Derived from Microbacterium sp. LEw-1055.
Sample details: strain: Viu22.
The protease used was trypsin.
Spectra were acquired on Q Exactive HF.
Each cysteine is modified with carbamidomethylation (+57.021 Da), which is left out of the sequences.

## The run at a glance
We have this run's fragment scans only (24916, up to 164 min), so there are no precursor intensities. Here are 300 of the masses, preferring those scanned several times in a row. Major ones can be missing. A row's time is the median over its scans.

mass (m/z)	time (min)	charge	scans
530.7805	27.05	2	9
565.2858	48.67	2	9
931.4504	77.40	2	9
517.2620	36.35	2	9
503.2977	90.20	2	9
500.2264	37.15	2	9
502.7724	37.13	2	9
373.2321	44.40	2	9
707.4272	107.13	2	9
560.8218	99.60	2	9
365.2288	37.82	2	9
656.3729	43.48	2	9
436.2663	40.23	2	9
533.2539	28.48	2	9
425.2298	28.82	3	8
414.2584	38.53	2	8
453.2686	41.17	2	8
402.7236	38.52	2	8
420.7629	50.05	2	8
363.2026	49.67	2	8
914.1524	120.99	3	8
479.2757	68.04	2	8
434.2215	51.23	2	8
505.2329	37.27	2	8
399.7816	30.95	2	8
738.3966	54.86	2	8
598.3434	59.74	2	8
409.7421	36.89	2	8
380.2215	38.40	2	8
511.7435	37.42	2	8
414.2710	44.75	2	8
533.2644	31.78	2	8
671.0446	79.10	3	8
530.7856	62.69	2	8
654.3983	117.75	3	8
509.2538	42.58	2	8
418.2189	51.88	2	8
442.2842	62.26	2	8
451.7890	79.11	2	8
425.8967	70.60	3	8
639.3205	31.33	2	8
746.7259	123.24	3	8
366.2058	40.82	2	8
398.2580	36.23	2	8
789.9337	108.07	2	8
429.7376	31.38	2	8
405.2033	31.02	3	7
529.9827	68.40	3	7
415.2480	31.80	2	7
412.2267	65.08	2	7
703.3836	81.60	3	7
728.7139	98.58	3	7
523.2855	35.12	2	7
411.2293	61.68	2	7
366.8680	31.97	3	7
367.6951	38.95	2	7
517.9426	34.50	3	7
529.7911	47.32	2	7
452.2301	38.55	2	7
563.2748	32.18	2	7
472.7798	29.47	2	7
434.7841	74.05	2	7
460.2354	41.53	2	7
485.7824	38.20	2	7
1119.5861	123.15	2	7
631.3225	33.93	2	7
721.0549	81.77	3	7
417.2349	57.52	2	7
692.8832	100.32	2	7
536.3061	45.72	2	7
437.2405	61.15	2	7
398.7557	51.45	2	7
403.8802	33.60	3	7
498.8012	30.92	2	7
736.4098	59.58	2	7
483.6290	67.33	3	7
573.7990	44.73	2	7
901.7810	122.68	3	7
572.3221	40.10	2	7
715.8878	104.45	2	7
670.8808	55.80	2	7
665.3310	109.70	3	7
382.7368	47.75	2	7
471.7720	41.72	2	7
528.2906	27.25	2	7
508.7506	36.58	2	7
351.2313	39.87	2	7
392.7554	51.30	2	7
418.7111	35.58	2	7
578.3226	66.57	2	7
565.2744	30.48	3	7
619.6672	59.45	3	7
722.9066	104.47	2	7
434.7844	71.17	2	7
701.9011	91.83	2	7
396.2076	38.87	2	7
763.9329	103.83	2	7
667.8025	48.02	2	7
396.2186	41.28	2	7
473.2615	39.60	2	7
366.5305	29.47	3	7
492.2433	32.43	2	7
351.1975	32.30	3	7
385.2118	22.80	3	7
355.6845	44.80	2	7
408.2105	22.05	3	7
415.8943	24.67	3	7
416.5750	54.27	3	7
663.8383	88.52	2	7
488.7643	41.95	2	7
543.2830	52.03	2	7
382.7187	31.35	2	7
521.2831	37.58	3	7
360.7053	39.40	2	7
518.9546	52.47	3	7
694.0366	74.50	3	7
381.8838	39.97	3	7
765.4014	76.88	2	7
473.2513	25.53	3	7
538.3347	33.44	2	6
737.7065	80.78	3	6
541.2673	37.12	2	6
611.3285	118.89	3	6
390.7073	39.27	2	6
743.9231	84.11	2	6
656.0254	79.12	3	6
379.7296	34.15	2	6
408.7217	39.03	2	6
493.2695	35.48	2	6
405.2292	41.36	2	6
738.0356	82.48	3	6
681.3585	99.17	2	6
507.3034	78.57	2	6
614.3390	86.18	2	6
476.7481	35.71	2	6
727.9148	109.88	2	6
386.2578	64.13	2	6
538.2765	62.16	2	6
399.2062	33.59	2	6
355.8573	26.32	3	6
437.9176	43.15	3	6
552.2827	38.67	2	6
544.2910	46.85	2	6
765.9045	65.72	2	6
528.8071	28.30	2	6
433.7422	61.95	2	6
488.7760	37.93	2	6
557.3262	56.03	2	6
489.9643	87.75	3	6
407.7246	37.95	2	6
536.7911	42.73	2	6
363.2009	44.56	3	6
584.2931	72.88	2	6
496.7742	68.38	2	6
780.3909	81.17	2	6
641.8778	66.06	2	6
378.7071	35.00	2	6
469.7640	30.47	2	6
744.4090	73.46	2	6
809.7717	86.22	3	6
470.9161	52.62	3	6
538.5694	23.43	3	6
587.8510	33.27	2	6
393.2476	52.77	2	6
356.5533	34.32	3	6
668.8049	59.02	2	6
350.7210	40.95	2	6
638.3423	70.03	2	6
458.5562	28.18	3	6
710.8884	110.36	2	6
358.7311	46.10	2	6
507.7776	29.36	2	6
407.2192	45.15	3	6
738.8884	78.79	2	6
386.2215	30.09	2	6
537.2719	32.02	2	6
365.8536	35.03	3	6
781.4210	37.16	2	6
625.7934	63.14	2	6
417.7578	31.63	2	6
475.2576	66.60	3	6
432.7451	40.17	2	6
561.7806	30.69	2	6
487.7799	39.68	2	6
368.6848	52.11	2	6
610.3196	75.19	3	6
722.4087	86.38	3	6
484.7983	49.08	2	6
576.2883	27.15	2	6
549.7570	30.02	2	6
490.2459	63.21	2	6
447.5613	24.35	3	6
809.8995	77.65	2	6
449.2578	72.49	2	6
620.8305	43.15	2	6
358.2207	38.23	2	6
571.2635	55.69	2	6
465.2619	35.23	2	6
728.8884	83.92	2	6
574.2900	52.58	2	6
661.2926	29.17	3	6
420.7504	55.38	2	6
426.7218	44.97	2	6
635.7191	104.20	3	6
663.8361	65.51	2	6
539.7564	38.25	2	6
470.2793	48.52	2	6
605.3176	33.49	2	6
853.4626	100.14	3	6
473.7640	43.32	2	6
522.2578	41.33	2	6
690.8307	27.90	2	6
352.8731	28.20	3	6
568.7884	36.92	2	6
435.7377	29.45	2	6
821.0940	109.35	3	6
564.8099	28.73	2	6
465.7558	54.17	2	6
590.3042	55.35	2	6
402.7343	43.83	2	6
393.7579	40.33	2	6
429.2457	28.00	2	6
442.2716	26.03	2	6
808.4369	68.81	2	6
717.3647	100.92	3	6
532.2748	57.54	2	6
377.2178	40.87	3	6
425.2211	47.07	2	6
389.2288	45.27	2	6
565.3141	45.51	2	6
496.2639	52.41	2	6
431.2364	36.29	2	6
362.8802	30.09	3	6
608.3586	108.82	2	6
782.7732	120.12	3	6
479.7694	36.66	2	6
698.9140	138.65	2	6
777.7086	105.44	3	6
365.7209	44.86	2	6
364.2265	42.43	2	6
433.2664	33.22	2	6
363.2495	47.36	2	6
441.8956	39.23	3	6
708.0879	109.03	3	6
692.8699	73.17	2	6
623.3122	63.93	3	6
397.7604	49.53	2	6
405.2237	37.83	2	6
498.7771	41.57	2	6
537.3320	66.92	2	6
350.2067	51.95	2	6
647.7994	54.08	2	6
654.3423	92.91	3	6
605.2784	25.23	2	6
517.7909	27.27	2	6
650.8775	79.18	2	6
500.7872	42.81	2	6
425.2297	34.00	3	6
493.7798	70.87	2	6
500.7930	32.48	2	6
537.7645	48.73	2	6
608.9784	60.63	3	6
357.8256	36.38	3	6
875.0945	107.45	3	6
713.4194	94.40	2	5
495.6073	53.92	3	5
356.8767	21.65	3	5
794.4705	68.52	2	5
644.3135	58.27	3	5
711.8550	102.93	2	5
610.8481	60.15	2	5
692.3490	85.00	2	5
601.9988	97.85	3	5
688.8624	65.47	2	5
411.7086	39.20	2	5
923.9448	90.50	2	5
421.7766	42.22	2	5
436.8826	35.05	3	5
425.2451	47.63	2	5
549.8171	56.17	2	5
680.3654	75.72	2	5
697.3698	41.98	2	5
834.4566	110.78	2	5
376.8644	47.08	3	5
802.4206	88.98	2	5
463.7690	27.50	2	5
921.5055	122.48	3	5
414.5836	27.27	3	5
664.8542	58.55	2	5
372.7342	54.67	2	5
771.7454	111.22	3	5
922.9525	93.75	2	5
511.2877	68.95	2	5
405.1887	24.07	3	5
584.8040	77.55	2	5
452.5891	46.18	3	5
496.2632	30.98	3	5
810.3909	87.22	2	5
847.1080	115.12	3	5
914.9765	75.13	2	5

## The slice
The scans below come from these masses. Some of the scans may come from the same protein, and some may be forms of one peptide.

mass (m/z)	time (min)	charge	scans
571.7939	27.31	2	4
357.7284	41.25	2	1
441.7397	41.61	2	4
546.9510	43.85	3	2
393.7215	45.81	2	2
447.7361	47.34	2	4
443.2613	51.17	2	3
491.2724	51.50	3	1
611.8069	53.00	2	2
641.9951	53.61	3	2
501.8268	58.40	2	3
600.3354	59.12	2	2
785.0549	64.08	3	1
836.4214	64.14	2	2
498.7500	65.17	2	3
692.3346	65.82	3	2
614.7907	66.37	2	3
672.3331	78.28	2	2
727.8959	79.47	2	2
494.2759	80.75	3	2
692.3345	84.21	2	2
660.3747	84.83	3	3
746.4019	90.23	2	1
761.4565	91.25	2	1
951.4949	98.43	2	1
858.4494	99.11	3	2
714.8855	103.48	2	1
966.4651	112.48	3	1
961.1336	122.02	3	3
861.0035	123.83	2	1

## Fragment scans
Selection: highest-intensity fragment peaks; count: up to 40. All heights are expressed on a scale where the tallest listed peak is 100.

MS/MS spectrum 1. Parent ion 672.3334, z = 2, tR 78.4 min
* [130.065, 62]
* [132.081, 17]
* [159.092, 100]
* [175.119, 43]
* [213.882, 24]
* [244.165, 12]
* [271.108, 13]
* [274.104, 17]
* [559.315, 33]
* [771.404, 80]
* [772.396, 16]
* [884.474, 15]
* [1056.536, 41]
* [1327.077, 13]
Proposed sequence: WTGDLPDIEAAR [very likely, 90%]
Assigned peaks: imm W at 159.092 | y_1 at 175.119 | TGD internal at 274.104 | y_5 at 559.315 | y_7 at 771.404 | y_8 at 884.474 | y_10 at 1056.536

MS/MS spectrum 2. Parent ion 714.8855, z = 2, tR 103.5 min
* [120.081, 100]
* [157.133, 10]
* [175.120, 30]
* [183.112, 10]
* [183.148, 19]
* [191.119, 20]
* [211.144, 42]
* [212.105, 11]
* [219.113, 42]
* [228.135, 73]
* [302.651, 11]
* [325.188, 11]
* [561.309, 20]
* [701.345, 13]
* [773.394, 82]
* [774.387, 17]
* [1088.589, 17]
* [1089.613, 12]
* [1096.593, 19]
Proposed sequence: FANPLLPDTVWR [very likely, 90%]
Assigned peaks: imm F at 120.081 | y_1 at 175.120 | PL-CO internal at 183.148 | a_2 at 191.119 | PL internal at 211.144 | NP internal at 212.105 | b_2 at 219.113 | NPL internal at 325.188 | y_4 at 561.309 | y_6 at 773.394 | y_9 at 1096.593

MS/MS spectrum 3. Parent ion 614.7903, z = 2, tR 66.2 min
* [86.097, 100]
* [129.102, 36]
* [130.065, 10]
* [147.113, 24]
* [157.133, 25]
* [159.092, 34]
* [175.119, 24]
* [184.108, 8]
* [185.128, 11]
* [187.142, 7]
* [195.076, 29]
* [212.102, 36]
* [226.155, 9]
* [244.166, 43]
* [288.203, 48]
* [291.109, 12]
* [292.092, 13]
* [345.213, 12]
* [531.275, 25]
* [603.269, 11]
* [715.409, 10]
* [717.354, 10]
Proposed sequence: NPNWWGETPK [near certain, 99%]
Assigned peaks: y_1-H2O at 129.102 | y_1 at 147.113 | imm W at 159.092 | a_2 at 184.108 | b_2-NH3 at 195.076 | b_2 at 212.102 | y_2-H2O at 226.155 | y_2 at 244.166 | y_3 at 345.213 | y_5 at 531.275 | y_6 at 717.354

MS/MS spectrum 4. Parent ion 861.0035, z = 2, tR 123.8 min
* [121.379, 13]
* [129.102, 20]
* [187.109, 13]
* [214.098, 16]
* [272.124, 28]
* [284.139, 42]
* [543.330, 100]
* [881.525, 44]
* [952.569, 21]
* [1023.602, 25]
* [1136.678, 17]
Proposed sequence: GVDVTLLAAPIGAPWLK [very likely, 90%]
Assigned peaks: a_2 at 129.102 | b_3 at 272.124 | PW internal at 284.139 | y_4 at 543.330 | y_8 at 881.525 | y_9 at 952.569 | y_10 at 1023.602 | y_11 at 1136.678

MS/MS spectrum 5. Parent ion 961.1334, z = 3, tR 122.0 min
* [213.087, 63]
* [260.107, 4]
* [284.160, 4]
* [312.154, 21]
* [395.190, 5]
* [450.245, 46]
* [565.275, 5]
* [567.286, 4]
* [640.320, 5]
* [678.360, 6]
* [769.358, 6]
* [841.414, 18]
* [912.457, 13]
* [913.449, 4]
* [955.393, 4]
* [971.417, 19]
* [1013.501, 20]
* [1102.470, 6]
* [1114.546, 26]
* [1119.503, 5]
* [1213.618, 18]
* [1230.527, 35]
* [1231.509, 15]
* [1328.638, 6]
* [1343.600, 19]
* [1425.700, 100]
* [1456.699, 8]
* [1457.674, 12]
Proposed sequence: GFANIHESDMQLIPDVTTAYLDQFR [near certain, 99%]
Assigned peaks: PD internal at 213.087 | MQ internal at 260.107 | b_6-NH3++ at 312.154 | y_3 at 450.245 | y_4 at 565.275 | b_6 at 640.320 | y_5 at 678.360 | b_7 at 769.358 | y_6 at 841.414 | y_7 at 912.457 | b_9 at 971.417 | y_8 at 1013.501 | b_10 at 1102.470 | y_9 at 1114.546 | y_10 at 1213.618 | b_11 at 1230.527 | y_11 at 1328.638 | b_12 at 1343.600 | y_12 at 1425.700 | b_13 at 1456.699

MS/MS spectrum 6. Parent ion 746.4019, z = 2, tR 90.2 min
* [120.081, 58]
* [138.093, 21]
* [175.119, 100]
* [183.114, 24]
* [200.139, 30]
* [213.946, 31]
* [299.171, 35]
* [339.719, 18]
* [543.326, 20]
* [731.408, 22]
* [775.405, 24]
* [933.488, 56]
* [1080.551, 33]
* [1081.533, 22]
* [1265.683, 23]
Proposed sequence: QVALFSATMPASIR [very likely, 90%]
Assigned peaks: imm F at 120.081 | y_1 at 175.119 | a_2 at 200.139 | b_3 at 299.171 | y_5 at 543.326 | y_7 at 775.405 | y_9 at 933.488 | y_10 at 1080.551

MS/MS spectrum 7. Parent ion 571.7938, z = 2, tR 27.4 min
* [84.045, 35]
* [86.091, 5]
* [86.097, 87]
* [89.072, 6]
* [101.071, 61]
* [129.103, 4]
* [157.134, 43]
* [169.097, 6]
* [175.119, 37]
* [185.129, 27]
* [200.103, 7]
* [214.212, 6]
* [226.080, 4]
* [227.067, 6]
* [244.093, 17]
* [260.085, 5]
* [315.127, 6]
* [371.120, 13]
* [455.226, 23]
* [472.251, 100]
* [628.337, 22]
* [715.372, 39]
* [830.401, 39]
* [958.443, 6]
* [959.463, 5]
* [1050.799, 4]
Proposed sequence: LAQDSGVPAER [near certain, 99%]
Assigned peaks: imm E-H2O at 84.045 | imm L/I at 86.097 | imm Q at 101.071 | a_2 at 157.134 | PA internal at 169.097 | y_1 at 175.119 | b_2 at 185.129 | AQ internal at 200.103 | QD internal at 244.093 | AQD internal at 315.127 | y_4-NH3 at 455.226 | y_4 at 472.251 | y_6 at 628.337 | y_7 at 715.372 | y_8 at 830.401 | y_9 at 958.443

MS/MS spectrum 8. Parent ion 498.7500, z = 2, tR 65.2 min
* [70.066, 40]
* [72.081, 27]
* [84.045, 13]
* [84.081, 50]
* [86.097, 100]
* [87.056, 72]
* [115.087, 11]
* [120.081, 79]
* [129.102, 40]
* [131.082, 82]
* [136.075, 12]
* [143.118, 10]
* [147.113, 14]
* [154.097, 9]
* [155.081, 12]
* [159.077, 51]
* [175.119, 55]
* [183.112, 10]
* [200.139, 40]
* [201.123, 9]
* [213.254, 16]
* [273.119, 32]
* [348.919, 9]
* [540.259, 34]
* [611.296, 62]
Proposed sequence: SANIASFMR [near certain, 99%]
Assigned peaks: imm L/I at 86.097 | imm N at 87.056 | imm F at 120.081 | a_2 at 131.082 | b_2 at 159.077 | y_1 at 175.119 | b_3 at 273.119 | y_4 at 540.259 | y_5 at 611.296

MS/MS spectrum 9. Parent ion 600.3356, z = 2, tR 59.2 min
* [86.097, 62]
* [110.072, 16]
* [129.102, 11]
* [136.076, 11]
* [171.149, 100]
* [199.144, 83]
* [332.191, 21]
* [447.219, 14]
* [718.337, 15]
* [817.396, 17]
Proposed sequence: VVLAVDGVDGAGK [very likely, 90%]
Assigned peaks: imm L/I at 86.097 | y_1-H2O at 129.102 | a_2 at 171.149 | b_2 at 199.144 | y_4 at 332.191 | y_5 at 447.219 | y_8 at 718.337 | y_9 at 817.396

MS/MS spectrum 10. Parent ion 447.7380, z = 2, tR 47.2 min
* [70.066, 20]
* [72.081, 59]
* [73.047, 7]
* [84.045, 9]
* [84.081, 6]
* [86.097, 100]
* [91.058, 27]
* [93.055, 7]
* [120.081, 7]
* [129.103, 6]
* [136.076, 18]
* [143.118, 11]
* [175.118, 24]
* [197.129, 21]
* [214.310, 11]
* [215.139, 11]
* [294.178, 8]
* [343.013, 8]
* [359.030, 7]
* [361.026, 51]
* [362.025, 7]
Proposed sequence: no peptide assigned

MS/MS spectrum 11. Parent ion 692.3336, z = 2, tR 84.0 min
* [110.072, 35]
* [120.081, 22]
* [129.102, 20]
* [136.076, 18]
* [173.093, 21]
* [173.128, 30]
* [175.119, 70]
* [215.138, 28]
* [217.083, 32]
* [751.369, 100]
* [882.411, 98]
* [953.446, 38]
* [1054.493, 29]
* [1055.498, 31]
Proposed sequence: DTLTAMGGYLGER [near certain, 99%]
Assigned peaks: imm Y at 136.076 | TA internal at 173.093 | y_1 at 175.119 | TL internal at 215.138 | b_2 at 217.083 | y_7 at 751.369 | y_8 at 882.411 | y_9 at 953.446 | y_10 at 1054.493 | y_10 isotope at 1055.498

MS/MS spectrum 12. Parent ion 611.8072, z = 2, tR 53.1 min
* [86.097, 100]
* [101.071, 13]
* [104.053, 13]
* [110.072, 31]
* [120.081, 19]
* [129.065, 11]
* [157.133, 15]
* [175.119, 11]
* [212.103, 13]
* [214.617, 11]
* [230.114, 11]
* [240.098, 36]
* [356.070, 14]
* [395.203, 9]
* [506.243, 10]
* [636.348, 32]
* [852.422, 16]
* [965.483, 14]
Proposed sequence: QELTDIQYGR [very likely, 90%]
Assigned peaks: imm L/I at 86.097 | a_1 at 101.071 | y_1 at 175.119 | a_2 at 230.114 | b_2-H2O at 240.098 | y_3 at 395.203 | y_4-NH3 at 506.243 | y_5 at 636.348 | y_7 at 852.422

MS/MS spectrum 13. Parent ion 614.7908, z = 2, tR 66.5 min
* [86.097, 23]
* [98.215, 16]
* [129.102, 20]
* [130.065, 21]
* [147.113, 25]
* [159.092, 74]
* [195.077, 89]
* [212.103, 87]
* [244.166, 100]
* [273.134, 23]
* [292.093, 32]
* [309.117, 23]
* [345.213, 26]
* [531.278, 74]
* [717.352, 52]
Same precursor as scan 3 and at about the same time. Recurring here: that scan's b_2, y_1, y_2, y_3, y_5 and y_6.
Proposed sequence: NPNWWGETPK [near certain, 99%]
Assigned peaks: y_1-H2O at 129.102 | y_1 at 147.113 | imm W at 159.092 | b_2-NH3 at 195.077 | b_2 at 212.103 | y_2 at 244.166 | b_3-NH3 at 309.117 | y_3 at 345.213 | y_5 at 531.278 | y_6 at 717.352

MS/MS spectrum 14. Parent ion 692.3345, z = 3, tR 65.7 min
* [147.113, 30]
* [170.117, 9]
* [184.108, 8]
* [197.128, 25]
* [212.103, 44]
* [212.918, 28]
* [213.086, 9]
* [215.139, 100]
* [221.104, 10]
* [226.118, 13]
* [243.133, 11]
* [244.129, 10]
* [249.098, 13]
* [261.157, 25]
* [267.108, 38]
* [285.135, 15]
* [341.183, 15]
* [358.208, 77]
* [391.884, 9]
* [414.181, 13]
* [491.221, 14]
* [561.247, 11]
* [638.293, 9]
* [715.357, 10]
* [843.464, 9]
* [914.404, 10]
Proposed sequence: EIEHFFEHYKDLEPNK [very likely, 90%]
Assigned peaks: y_1 at 147.113 | PN-CO internal at 184.108 | PN internal at 212.103 | a_2 at 215.139 | b_2 at 243.133 | y_4++ at 244.129 | EH-H2O internal at 249.098 | y_2 at 261.157 | EH internal at 267.108 | HF internal at 285.135 | y_3-NH3 at 341.183 | y_3 at 358.208 | b_4-H2O at 491.221 | EHFF internal at 561.247 | b_5-H2O at 638.293 | y_6 at 715.357 | y_7 at 843.464 | b_7-H2O at 914.404

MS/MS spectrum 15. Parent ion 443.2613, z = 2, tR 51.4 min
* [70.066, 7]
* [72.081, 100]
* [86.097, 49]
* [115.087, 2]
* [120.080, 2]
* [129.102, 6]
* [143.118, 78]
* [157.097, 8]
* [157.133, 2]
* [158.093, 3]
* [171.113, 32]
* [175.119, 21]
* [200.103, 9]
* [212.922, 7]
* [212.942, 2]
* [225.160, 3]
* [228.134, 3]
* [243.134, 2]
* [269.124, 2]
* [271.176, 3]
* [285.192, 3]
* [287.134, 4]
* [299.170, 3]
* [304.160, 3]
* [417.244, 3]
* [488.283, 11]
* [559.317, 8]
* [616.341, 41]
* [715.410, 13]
Proposed sequence: GLVGAALER [likely, 75%]; or GLVGAAIER [long shot, 20%]
Assigned peaks (top candidate): imm V at 72.081 | imm L/I at 86.097 | VG-CO internal at 129.102 | a_2 at 143.118 | VG internal at 157.097 | y_1-NH3 at 158.093 | b_2 at 171.113 | y_1 at 175.119 | GAA internal at 200.103 | VGA internal at 228.134 | LE internal at 243.134 | y_2-NH3 at 287.134 | VGAA internal at 299.170 | y_2 at 304.160 | y_3 at 417.244 | y_4 at 488.283 | y_5 at 559.317 | y_6 at 616.341 | y_7 at 715.410

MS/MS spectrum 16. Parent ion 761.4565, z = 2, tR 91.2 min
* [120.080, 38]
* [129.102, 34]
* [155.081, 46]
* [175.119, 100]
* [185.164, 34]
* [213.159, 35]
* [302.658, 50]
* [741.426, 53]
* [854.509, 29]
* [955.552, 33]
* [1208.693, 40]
Proposed sequence: IVTPGVTLGLPVEAR [very likely, 90%]
Assigned peaks: PG internal at 155.081 | y_1 at 175.119 | a_2 at 185.164 | b_2 at 213.159 | y_7 at 741.426 | y_8 at 854.509 | y_9 at 955.552 | y_12 at 1208.693

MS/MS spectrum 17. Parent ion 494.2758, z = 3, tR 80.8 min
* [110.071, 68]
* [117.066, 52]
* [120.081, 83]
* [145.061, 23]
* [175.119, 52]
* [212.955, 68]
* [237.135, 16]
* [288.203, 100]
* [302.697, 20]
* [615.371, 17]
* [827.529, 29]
Proposed sequence: SGGTDVHLVLVDLR [very likely, 90%]
Assigned peaks: imm H at 110.071 | a_2 at 117.066 | b_2 at 145.061 | y_1 at 175.119 | VH internal at 237.135 | y_2 at 288.203 | y_7 at 827.529

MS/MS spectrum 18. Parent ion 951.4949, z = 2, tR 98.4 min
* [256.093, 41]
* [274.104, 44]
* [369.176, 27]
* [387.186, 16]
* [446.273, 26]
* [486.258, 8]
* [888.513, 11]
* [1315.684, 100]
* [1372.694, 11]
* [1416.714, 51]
Proposed sequence: DGTLVTPQSDSILEGITR [likely, 75%]; or DGTIVTPQSDSILEGITR [long shot, 10%]
Assigned peaks (top candidate): b_3-H2O at 256.093 | b_3 at 274.104 | b_4-H2O at 369.176 | b_4 at 387.186 | y_4 at 446.273 | b_5 at 486.258 | y_8 at 888.513 | y_12 at 1315.684 | y_13 at 1416.714

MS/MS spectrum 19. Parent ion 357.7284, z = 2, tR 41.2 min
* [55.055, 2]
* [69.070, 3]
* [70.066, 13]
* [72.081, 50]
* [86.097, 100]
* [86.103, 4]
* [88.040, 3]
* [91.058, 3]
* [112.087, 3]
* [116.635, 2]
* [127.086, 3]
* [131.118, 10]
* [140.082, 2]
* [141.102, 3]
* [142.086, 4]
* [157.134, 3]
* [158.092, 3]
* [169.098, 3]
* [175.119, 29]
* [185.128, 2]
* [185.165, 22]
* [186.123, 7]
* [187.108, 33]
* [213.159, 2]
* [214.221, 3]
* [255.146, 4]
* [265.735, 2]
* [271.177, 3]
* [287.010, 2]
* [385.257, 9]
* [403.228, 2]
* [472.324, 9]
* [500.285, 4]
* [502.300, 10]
Proposed sequence: unassigned

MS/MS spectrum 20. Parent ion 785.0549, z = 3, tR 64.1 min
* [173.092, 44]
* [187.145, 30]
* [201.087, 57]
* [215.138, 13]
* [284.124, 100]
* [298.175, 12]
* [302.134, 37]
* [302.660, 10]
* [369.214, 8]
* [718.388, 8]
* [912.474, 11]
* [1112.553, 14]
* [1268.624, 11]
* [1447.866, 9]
Proposed sequence: AETLTAGSPADAGVAEGHMQQALK [very likely, 90%]
Assigned peaks: a_2 at 173.092 | TL-CO internal at 187.145 | b_2 at 201.087 | TL internal at 215.138 | b_3-H2O at 284.124 | b_3 at 302.134 | y_6 at 718.388 | y_8 at 912.474 | y_10 at 1112.553 | y_12 at 1268.624

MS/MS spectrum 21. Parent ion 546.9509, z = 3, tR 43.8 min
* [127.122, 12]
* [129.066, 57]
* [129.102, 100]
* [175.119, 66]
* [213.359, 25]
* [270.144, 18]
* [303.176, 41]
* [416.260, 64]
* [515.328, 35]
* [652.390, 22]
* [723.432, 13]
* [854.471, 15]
Proposed sequence: GAADDKAGVMAHVAAVR [very likely, 90%]
Assigned peaks: b_2 at 129.066 | y_1 at 175.119 | y_4 at 416.260 | y_5 at 515.328 | y_6 at 652.390 | y_7 at 723.432 | y_8 at 854.471

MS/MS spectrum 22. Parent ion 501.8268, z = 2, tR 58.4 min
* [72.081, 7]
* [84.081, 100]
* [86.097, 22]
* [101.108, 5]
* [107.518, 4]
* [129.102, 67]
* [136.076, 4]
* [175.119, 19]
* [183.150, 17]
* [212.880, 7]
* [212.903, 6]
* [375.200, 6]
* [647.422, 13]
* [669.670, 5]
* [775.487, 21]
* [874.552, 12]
Proposed sequence: KVQFVILR [near certain, 99%]
Assigned peaks: imm V at 72.081 | imm K-NH3 at 84.081 | imm L/I at 86.097 | a_1 at 101.108 | y_1 at 175.119 | VQF internal at 375.200 | y_5 at 647.422 | y_6 at 775.487 | y_7 at 874.552

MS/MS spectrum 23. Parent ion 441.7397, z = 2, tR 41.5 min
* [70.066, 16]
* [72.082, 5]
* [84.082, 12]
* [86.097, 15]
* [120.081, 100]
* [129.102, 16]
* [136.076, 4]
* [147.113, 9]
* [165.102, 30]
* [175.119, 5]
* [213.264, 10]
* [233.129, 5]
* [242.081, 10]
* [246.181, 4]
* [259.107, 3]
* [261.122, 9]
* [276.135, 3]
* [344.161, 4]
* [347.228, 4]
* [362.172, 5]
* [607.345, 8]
Proposed sequence: FQPYTVK [near certain, 99%]
Assigned peaks: imm P at 70.066 | imm V at 72.082 | imm K-NH3 at 84.082 | imm F at 120.081 | y_1-H2O at 129.102 | imm Y at 136.076 | y_1 at 147.113 | PY-CO internal at 233.129 | y_2 at 246.181 | b_2-NH3 at 259.107 | PY internal at 261.122 | b_2 at 276.135 | PYT-H2O internal at 344.161 | y_3 at 347.228 | PYT internal at 362.172 | y_5 at 607.345

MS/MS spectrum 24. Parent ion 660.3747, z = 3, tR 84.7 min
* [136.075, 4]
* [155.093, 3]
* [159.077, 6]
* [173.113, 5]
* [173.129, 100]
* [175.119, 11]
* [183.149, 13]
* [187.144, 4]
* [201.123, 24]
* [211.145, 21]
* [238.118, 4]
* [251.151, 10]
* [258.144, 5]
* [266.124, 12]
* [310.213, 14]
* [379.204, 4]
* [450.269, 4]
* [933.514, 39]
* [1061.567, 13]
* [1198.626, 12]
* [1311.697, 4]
Proposed sequence: SLGTPLVIHQPAYSILNR [very likely, 90%]
Assigned peaks: imm Y at 136.075 | GT internal at 159.077 | a_2 at 173.129 | y_1 at 175.119 | PL-CO internal at 183.149 | b_2 at 201.123 | PL internal at 211.145 | IH internal at 251.151 | b_3 at 258.144 | HQ internal at 266.124 | PLV internal at 310.213 | y_8 at 933.514 | y_9 at 1061.567 | y_10 at 1198.626

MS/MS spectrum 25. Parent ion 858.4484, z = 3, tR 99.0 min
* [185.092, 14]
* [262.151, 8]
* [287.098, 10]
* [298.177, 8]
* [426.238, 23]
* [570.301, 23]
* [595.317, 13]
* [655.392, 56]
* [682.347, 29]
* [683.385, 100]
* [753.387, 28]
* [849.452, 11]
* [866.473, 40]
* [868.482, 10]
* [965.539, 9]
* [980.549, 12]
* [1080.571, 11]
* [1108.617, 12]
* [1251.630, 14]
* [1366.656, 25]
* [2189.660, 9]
Proposed sequence: RGEGIGIPSIQVDGNDVLASYAVSR [near certain, 99%]
Assigned peaks: PS internal at 185.092 | y_2 at 262.151 | DGN internal at 287.098 | IPS internal at 298.177 | b_6 at 570.301 | y_5 at 595.317 | a_7 at 655.392 | y_6 at 682.347 | b_7 at 683.385 | y_7 at 753.387 | b_9-H2O at 849.452 | y_8 at 866.473 | y_9 at 965.539 | b_10 at 980.549 | y_10 at 1080.571 | b_11 at 1108.617 | y_12 at 1251.630 | y_13 at 1366.656

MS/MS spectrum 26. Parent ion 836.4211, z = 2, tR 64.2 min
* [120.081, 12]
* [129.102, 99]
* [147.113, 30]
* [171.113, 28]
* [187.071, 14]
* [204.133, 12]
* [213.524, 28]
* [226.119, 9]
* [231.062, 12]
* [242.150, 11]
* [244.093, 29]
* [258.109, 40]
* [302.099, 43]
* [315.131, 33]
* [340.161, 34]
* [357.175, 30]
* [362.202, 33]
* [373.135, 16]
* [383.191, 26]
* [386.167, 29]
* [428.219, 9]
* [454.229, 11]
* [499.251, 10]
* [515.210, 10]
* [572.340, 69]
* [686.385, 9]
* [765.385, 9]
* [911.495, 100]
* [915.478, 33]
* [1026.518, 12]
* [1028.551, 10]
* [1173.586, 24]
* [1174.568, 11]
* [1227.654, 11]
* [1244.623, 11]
Proposed sequence: LGADAAFDPQNPTQVK [near certain, 99%]
Assigned peaks: imm F at 120.081 | y_1-H2O at 129.102 | y_1 at 147.113 | b_2 at 171.113 | b_3 at 242.150 | GAD internal at 244.093 | ADA internal at 258.109 | GADA internal at 315.131 | PQN internal at 340.161 | b_4 at 357.175 | b_5 at 428.219 | b_6 at 499.251 | y_5 at 572.340 | y_6 at 686.385 | y_8 at 911.495 | y_9 at 1026.518 | y_10 at 1173.586 | y_11 at 1244.623

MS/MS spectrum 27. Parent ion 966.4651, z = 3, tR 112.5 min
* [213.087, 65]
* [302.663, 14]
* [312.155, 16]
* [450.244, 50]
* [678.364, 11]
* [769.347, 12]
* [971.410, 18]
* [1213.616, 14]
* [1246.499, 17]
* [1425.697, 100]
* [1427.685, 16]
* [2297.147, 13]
Compared with scan 5, this peptide measures about 16.00 Da heavier. The peaks in common include that scan's b_9, y_3, y_5, y_10 and y_12. Shifted by that mass: scan 5's b_11 to 1246.499.
Proposed sequence: GFANIHESDM[Oxidation]QLIPDVTTAYLDQFR [very likely, 90%]
Assigned peaks: PD internal at 213.087 | b_6-NH3++ at 312.155 | y_3 at 450.244 | y_5 at 678.364 | b_9 at 971.410 | y_10 at 1213.616 | b_11 at 1246.499 | y_12 at 1425.697

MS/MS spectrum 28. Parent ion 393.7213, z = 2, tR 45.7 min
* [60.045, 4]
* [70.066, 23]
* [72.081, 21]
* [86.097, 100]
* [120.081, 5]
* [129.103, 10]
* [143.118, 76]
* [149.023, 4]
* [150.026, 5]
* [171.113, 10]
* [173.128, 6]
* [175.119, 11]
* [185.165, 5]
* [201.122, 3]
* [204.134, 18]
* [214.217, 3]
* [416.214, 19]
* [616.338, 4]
Proposed sequence: GLSLPDGK [very likely, 90%]
Assigned peaks: imm S at 60.045 | imm P at 70.066 | imm L/I at 86.097 | y_1-H2O at 129.103 | a_2 at 143.118 | b_2 at 171.113 | LS-CO internal at 173.128 | LS internal at 201.122 | y_2 at 204.134 | y_4 at 416.214 | y_6 at 616.338

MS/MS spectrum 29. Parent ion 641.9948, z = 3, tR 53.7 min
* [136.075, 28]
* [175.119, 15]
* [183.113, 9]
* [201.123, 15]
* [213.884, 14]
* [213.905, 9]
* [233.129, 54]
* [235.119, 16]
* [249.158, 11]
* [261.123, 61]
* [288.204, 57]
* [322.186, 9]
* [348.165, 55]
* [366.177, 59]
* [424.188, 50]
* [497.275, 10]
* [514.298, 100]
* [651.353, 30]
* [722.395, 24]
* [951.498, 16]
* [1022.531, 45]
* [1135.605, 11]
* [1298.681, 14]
Proposed sequence: EVHPYYIATQAHPELR [near certain, 99%]
Assigned peaks: imm Y at 136.075 | y_1 at 175.119 | a_2 at 201.123 | PY-CO internal at 233.129 | HP internal at 235.119 | PY internal at 261.123 | y_2 at 288.204 | b_3-H2O at 348.165 | b_3 at 366.177 | PYY internal at 424.188 | y_4-NH3 at 497.275 | y_4 at 514.298 | y_5 at 651.353 | y_6 at 722.395 | y_8 at 951.498 | y_9 at 1022.531 | y_10 at 1135.605 | y_11 at 1298.681

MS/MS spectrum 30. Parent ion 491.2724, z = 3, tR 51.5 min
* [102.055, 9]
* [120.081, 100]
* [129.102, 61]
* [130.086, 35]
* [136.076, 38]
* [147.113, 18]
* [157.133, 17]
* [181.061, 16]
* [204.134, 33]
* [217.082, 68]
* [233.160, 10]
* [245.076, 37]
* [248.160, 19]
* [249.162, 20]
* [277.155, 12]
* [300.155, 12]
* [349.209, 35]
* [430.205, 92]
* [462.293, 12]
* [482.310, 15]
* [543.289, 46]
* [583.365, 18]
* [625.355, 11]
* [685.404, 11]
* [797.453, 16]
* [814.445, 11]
Proposed sequence: RSGELPFLRPDGK [very likely, 90%]
Assigned peaks: imm E at 102.055 | imm F at 120.081 | y_1-H2O at 129.102 | y_1-NH3 at 130.086 | y_1 at 147.113 | y_2 at 204.134 | GEL internal at 300.155 | b_4 at 430.205 | b_5 at 543.289 | y_6 at 685.404 | y_7-H2O at 814.445

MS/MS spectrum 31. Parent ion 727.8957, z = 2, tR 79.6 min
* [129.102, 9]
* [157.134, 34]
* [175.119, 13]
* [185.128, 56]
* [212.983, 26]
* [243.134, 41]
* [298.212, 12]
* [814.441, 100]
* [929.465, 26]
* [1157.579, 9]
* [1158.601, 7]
Proposed sequence: ALLEVDPGTEAALR [very likely, 90%]
Assigned peaks: a_2 at 157.134 | y_1 at 175.119 | b_2 at 185.128 | LE internal at 243.134 | b_3 at 298.212 | y_8 at 814.441 | y_9 at 929.465 | y_11 at 1157.579

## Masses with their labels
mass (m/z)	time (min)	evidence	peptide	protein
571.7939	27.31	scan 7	LAQDSGVPAER	-
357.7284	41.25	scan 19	not assigned	-
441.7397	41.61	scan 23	FQPYTVK	-
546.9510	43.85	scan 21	GAADDKAGVMAHVAAVR	-
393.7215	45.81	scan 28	GLSLPDGK	-
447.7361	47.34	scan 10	not assigned	-
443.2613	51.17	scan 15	GLVGAALER (I or L uncertain)	pyrG
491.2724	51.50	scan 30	RSGELPFLRPDGK	-
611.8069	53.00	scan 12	QELTDIQYGR	branched-chain-amino-acid transaminase (A0A2T7WU82)
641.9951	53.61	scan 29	EVHPYYIATQAHPELR	a variant or close relative of pyrG
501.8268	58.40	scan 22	KVQFVILR	-
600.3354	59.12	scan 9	VVLAVDGVDGAGK	-
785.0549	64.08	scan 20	AETLTAGSPADAGVAEGHMQQALK	-
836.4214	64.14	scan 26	LGADAAFDPQNPTQVK	-
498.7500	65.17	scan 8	SANIASFMR	-
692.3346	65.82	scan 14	EIEHFFEHYKDLEPNK	-
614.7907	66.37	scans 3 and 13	NPNWWGETPK	Solute-binding protein family 5 domain-containing protein (A0A2T7WGE3)
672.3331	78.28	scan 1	WTGDLPDIEAAR	-
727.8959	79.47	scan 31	ALLEVDPGTEAALR	-
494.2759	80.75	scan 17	SGGTDVHLVLVDLR	glyA
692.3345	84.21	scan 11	DTLTAMGGYLGER	-
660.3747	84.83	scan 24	SLGTPLVIHQPAYSILNR	-
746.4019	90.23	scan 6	QVALFSATMPASIR	-
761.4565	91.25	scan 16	IVTPGVTLGLPVEAR	-
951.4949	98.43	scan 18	DGTLVTPQSDSILEGITR (I or L uncertain)	branched-chain-amino-acid transaminase (A0A2T7WU82)
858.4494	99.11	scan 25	RGEGIGIPSIQVDGNDVLASYAVSR	-
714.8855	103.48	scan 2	FANPLLPDTVWR	-
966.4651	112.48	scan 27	GFANIHESDM[Oxidation]QLIPDVTTAYLDQFR	-
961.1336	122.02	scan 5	GFANIHESDMQLIPDVTTAYLDQFR	-
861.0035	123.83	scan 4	GVDVTLLAAPIGAPWLK	-

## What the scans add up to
- Scans 12 and 18: 2 peptides of branched-chain-amino-acid transaminase (DC432_04370, A0A2T7WU82, Microbacterium testaceum). These scans cover residues 258-275 and 346-355 of its 368 residues.
- Scans 15 and 29: 2 peptides of CTP synthase (pyrG, A0A147EUK1, Microbacterium testaceum) or of its close relatives.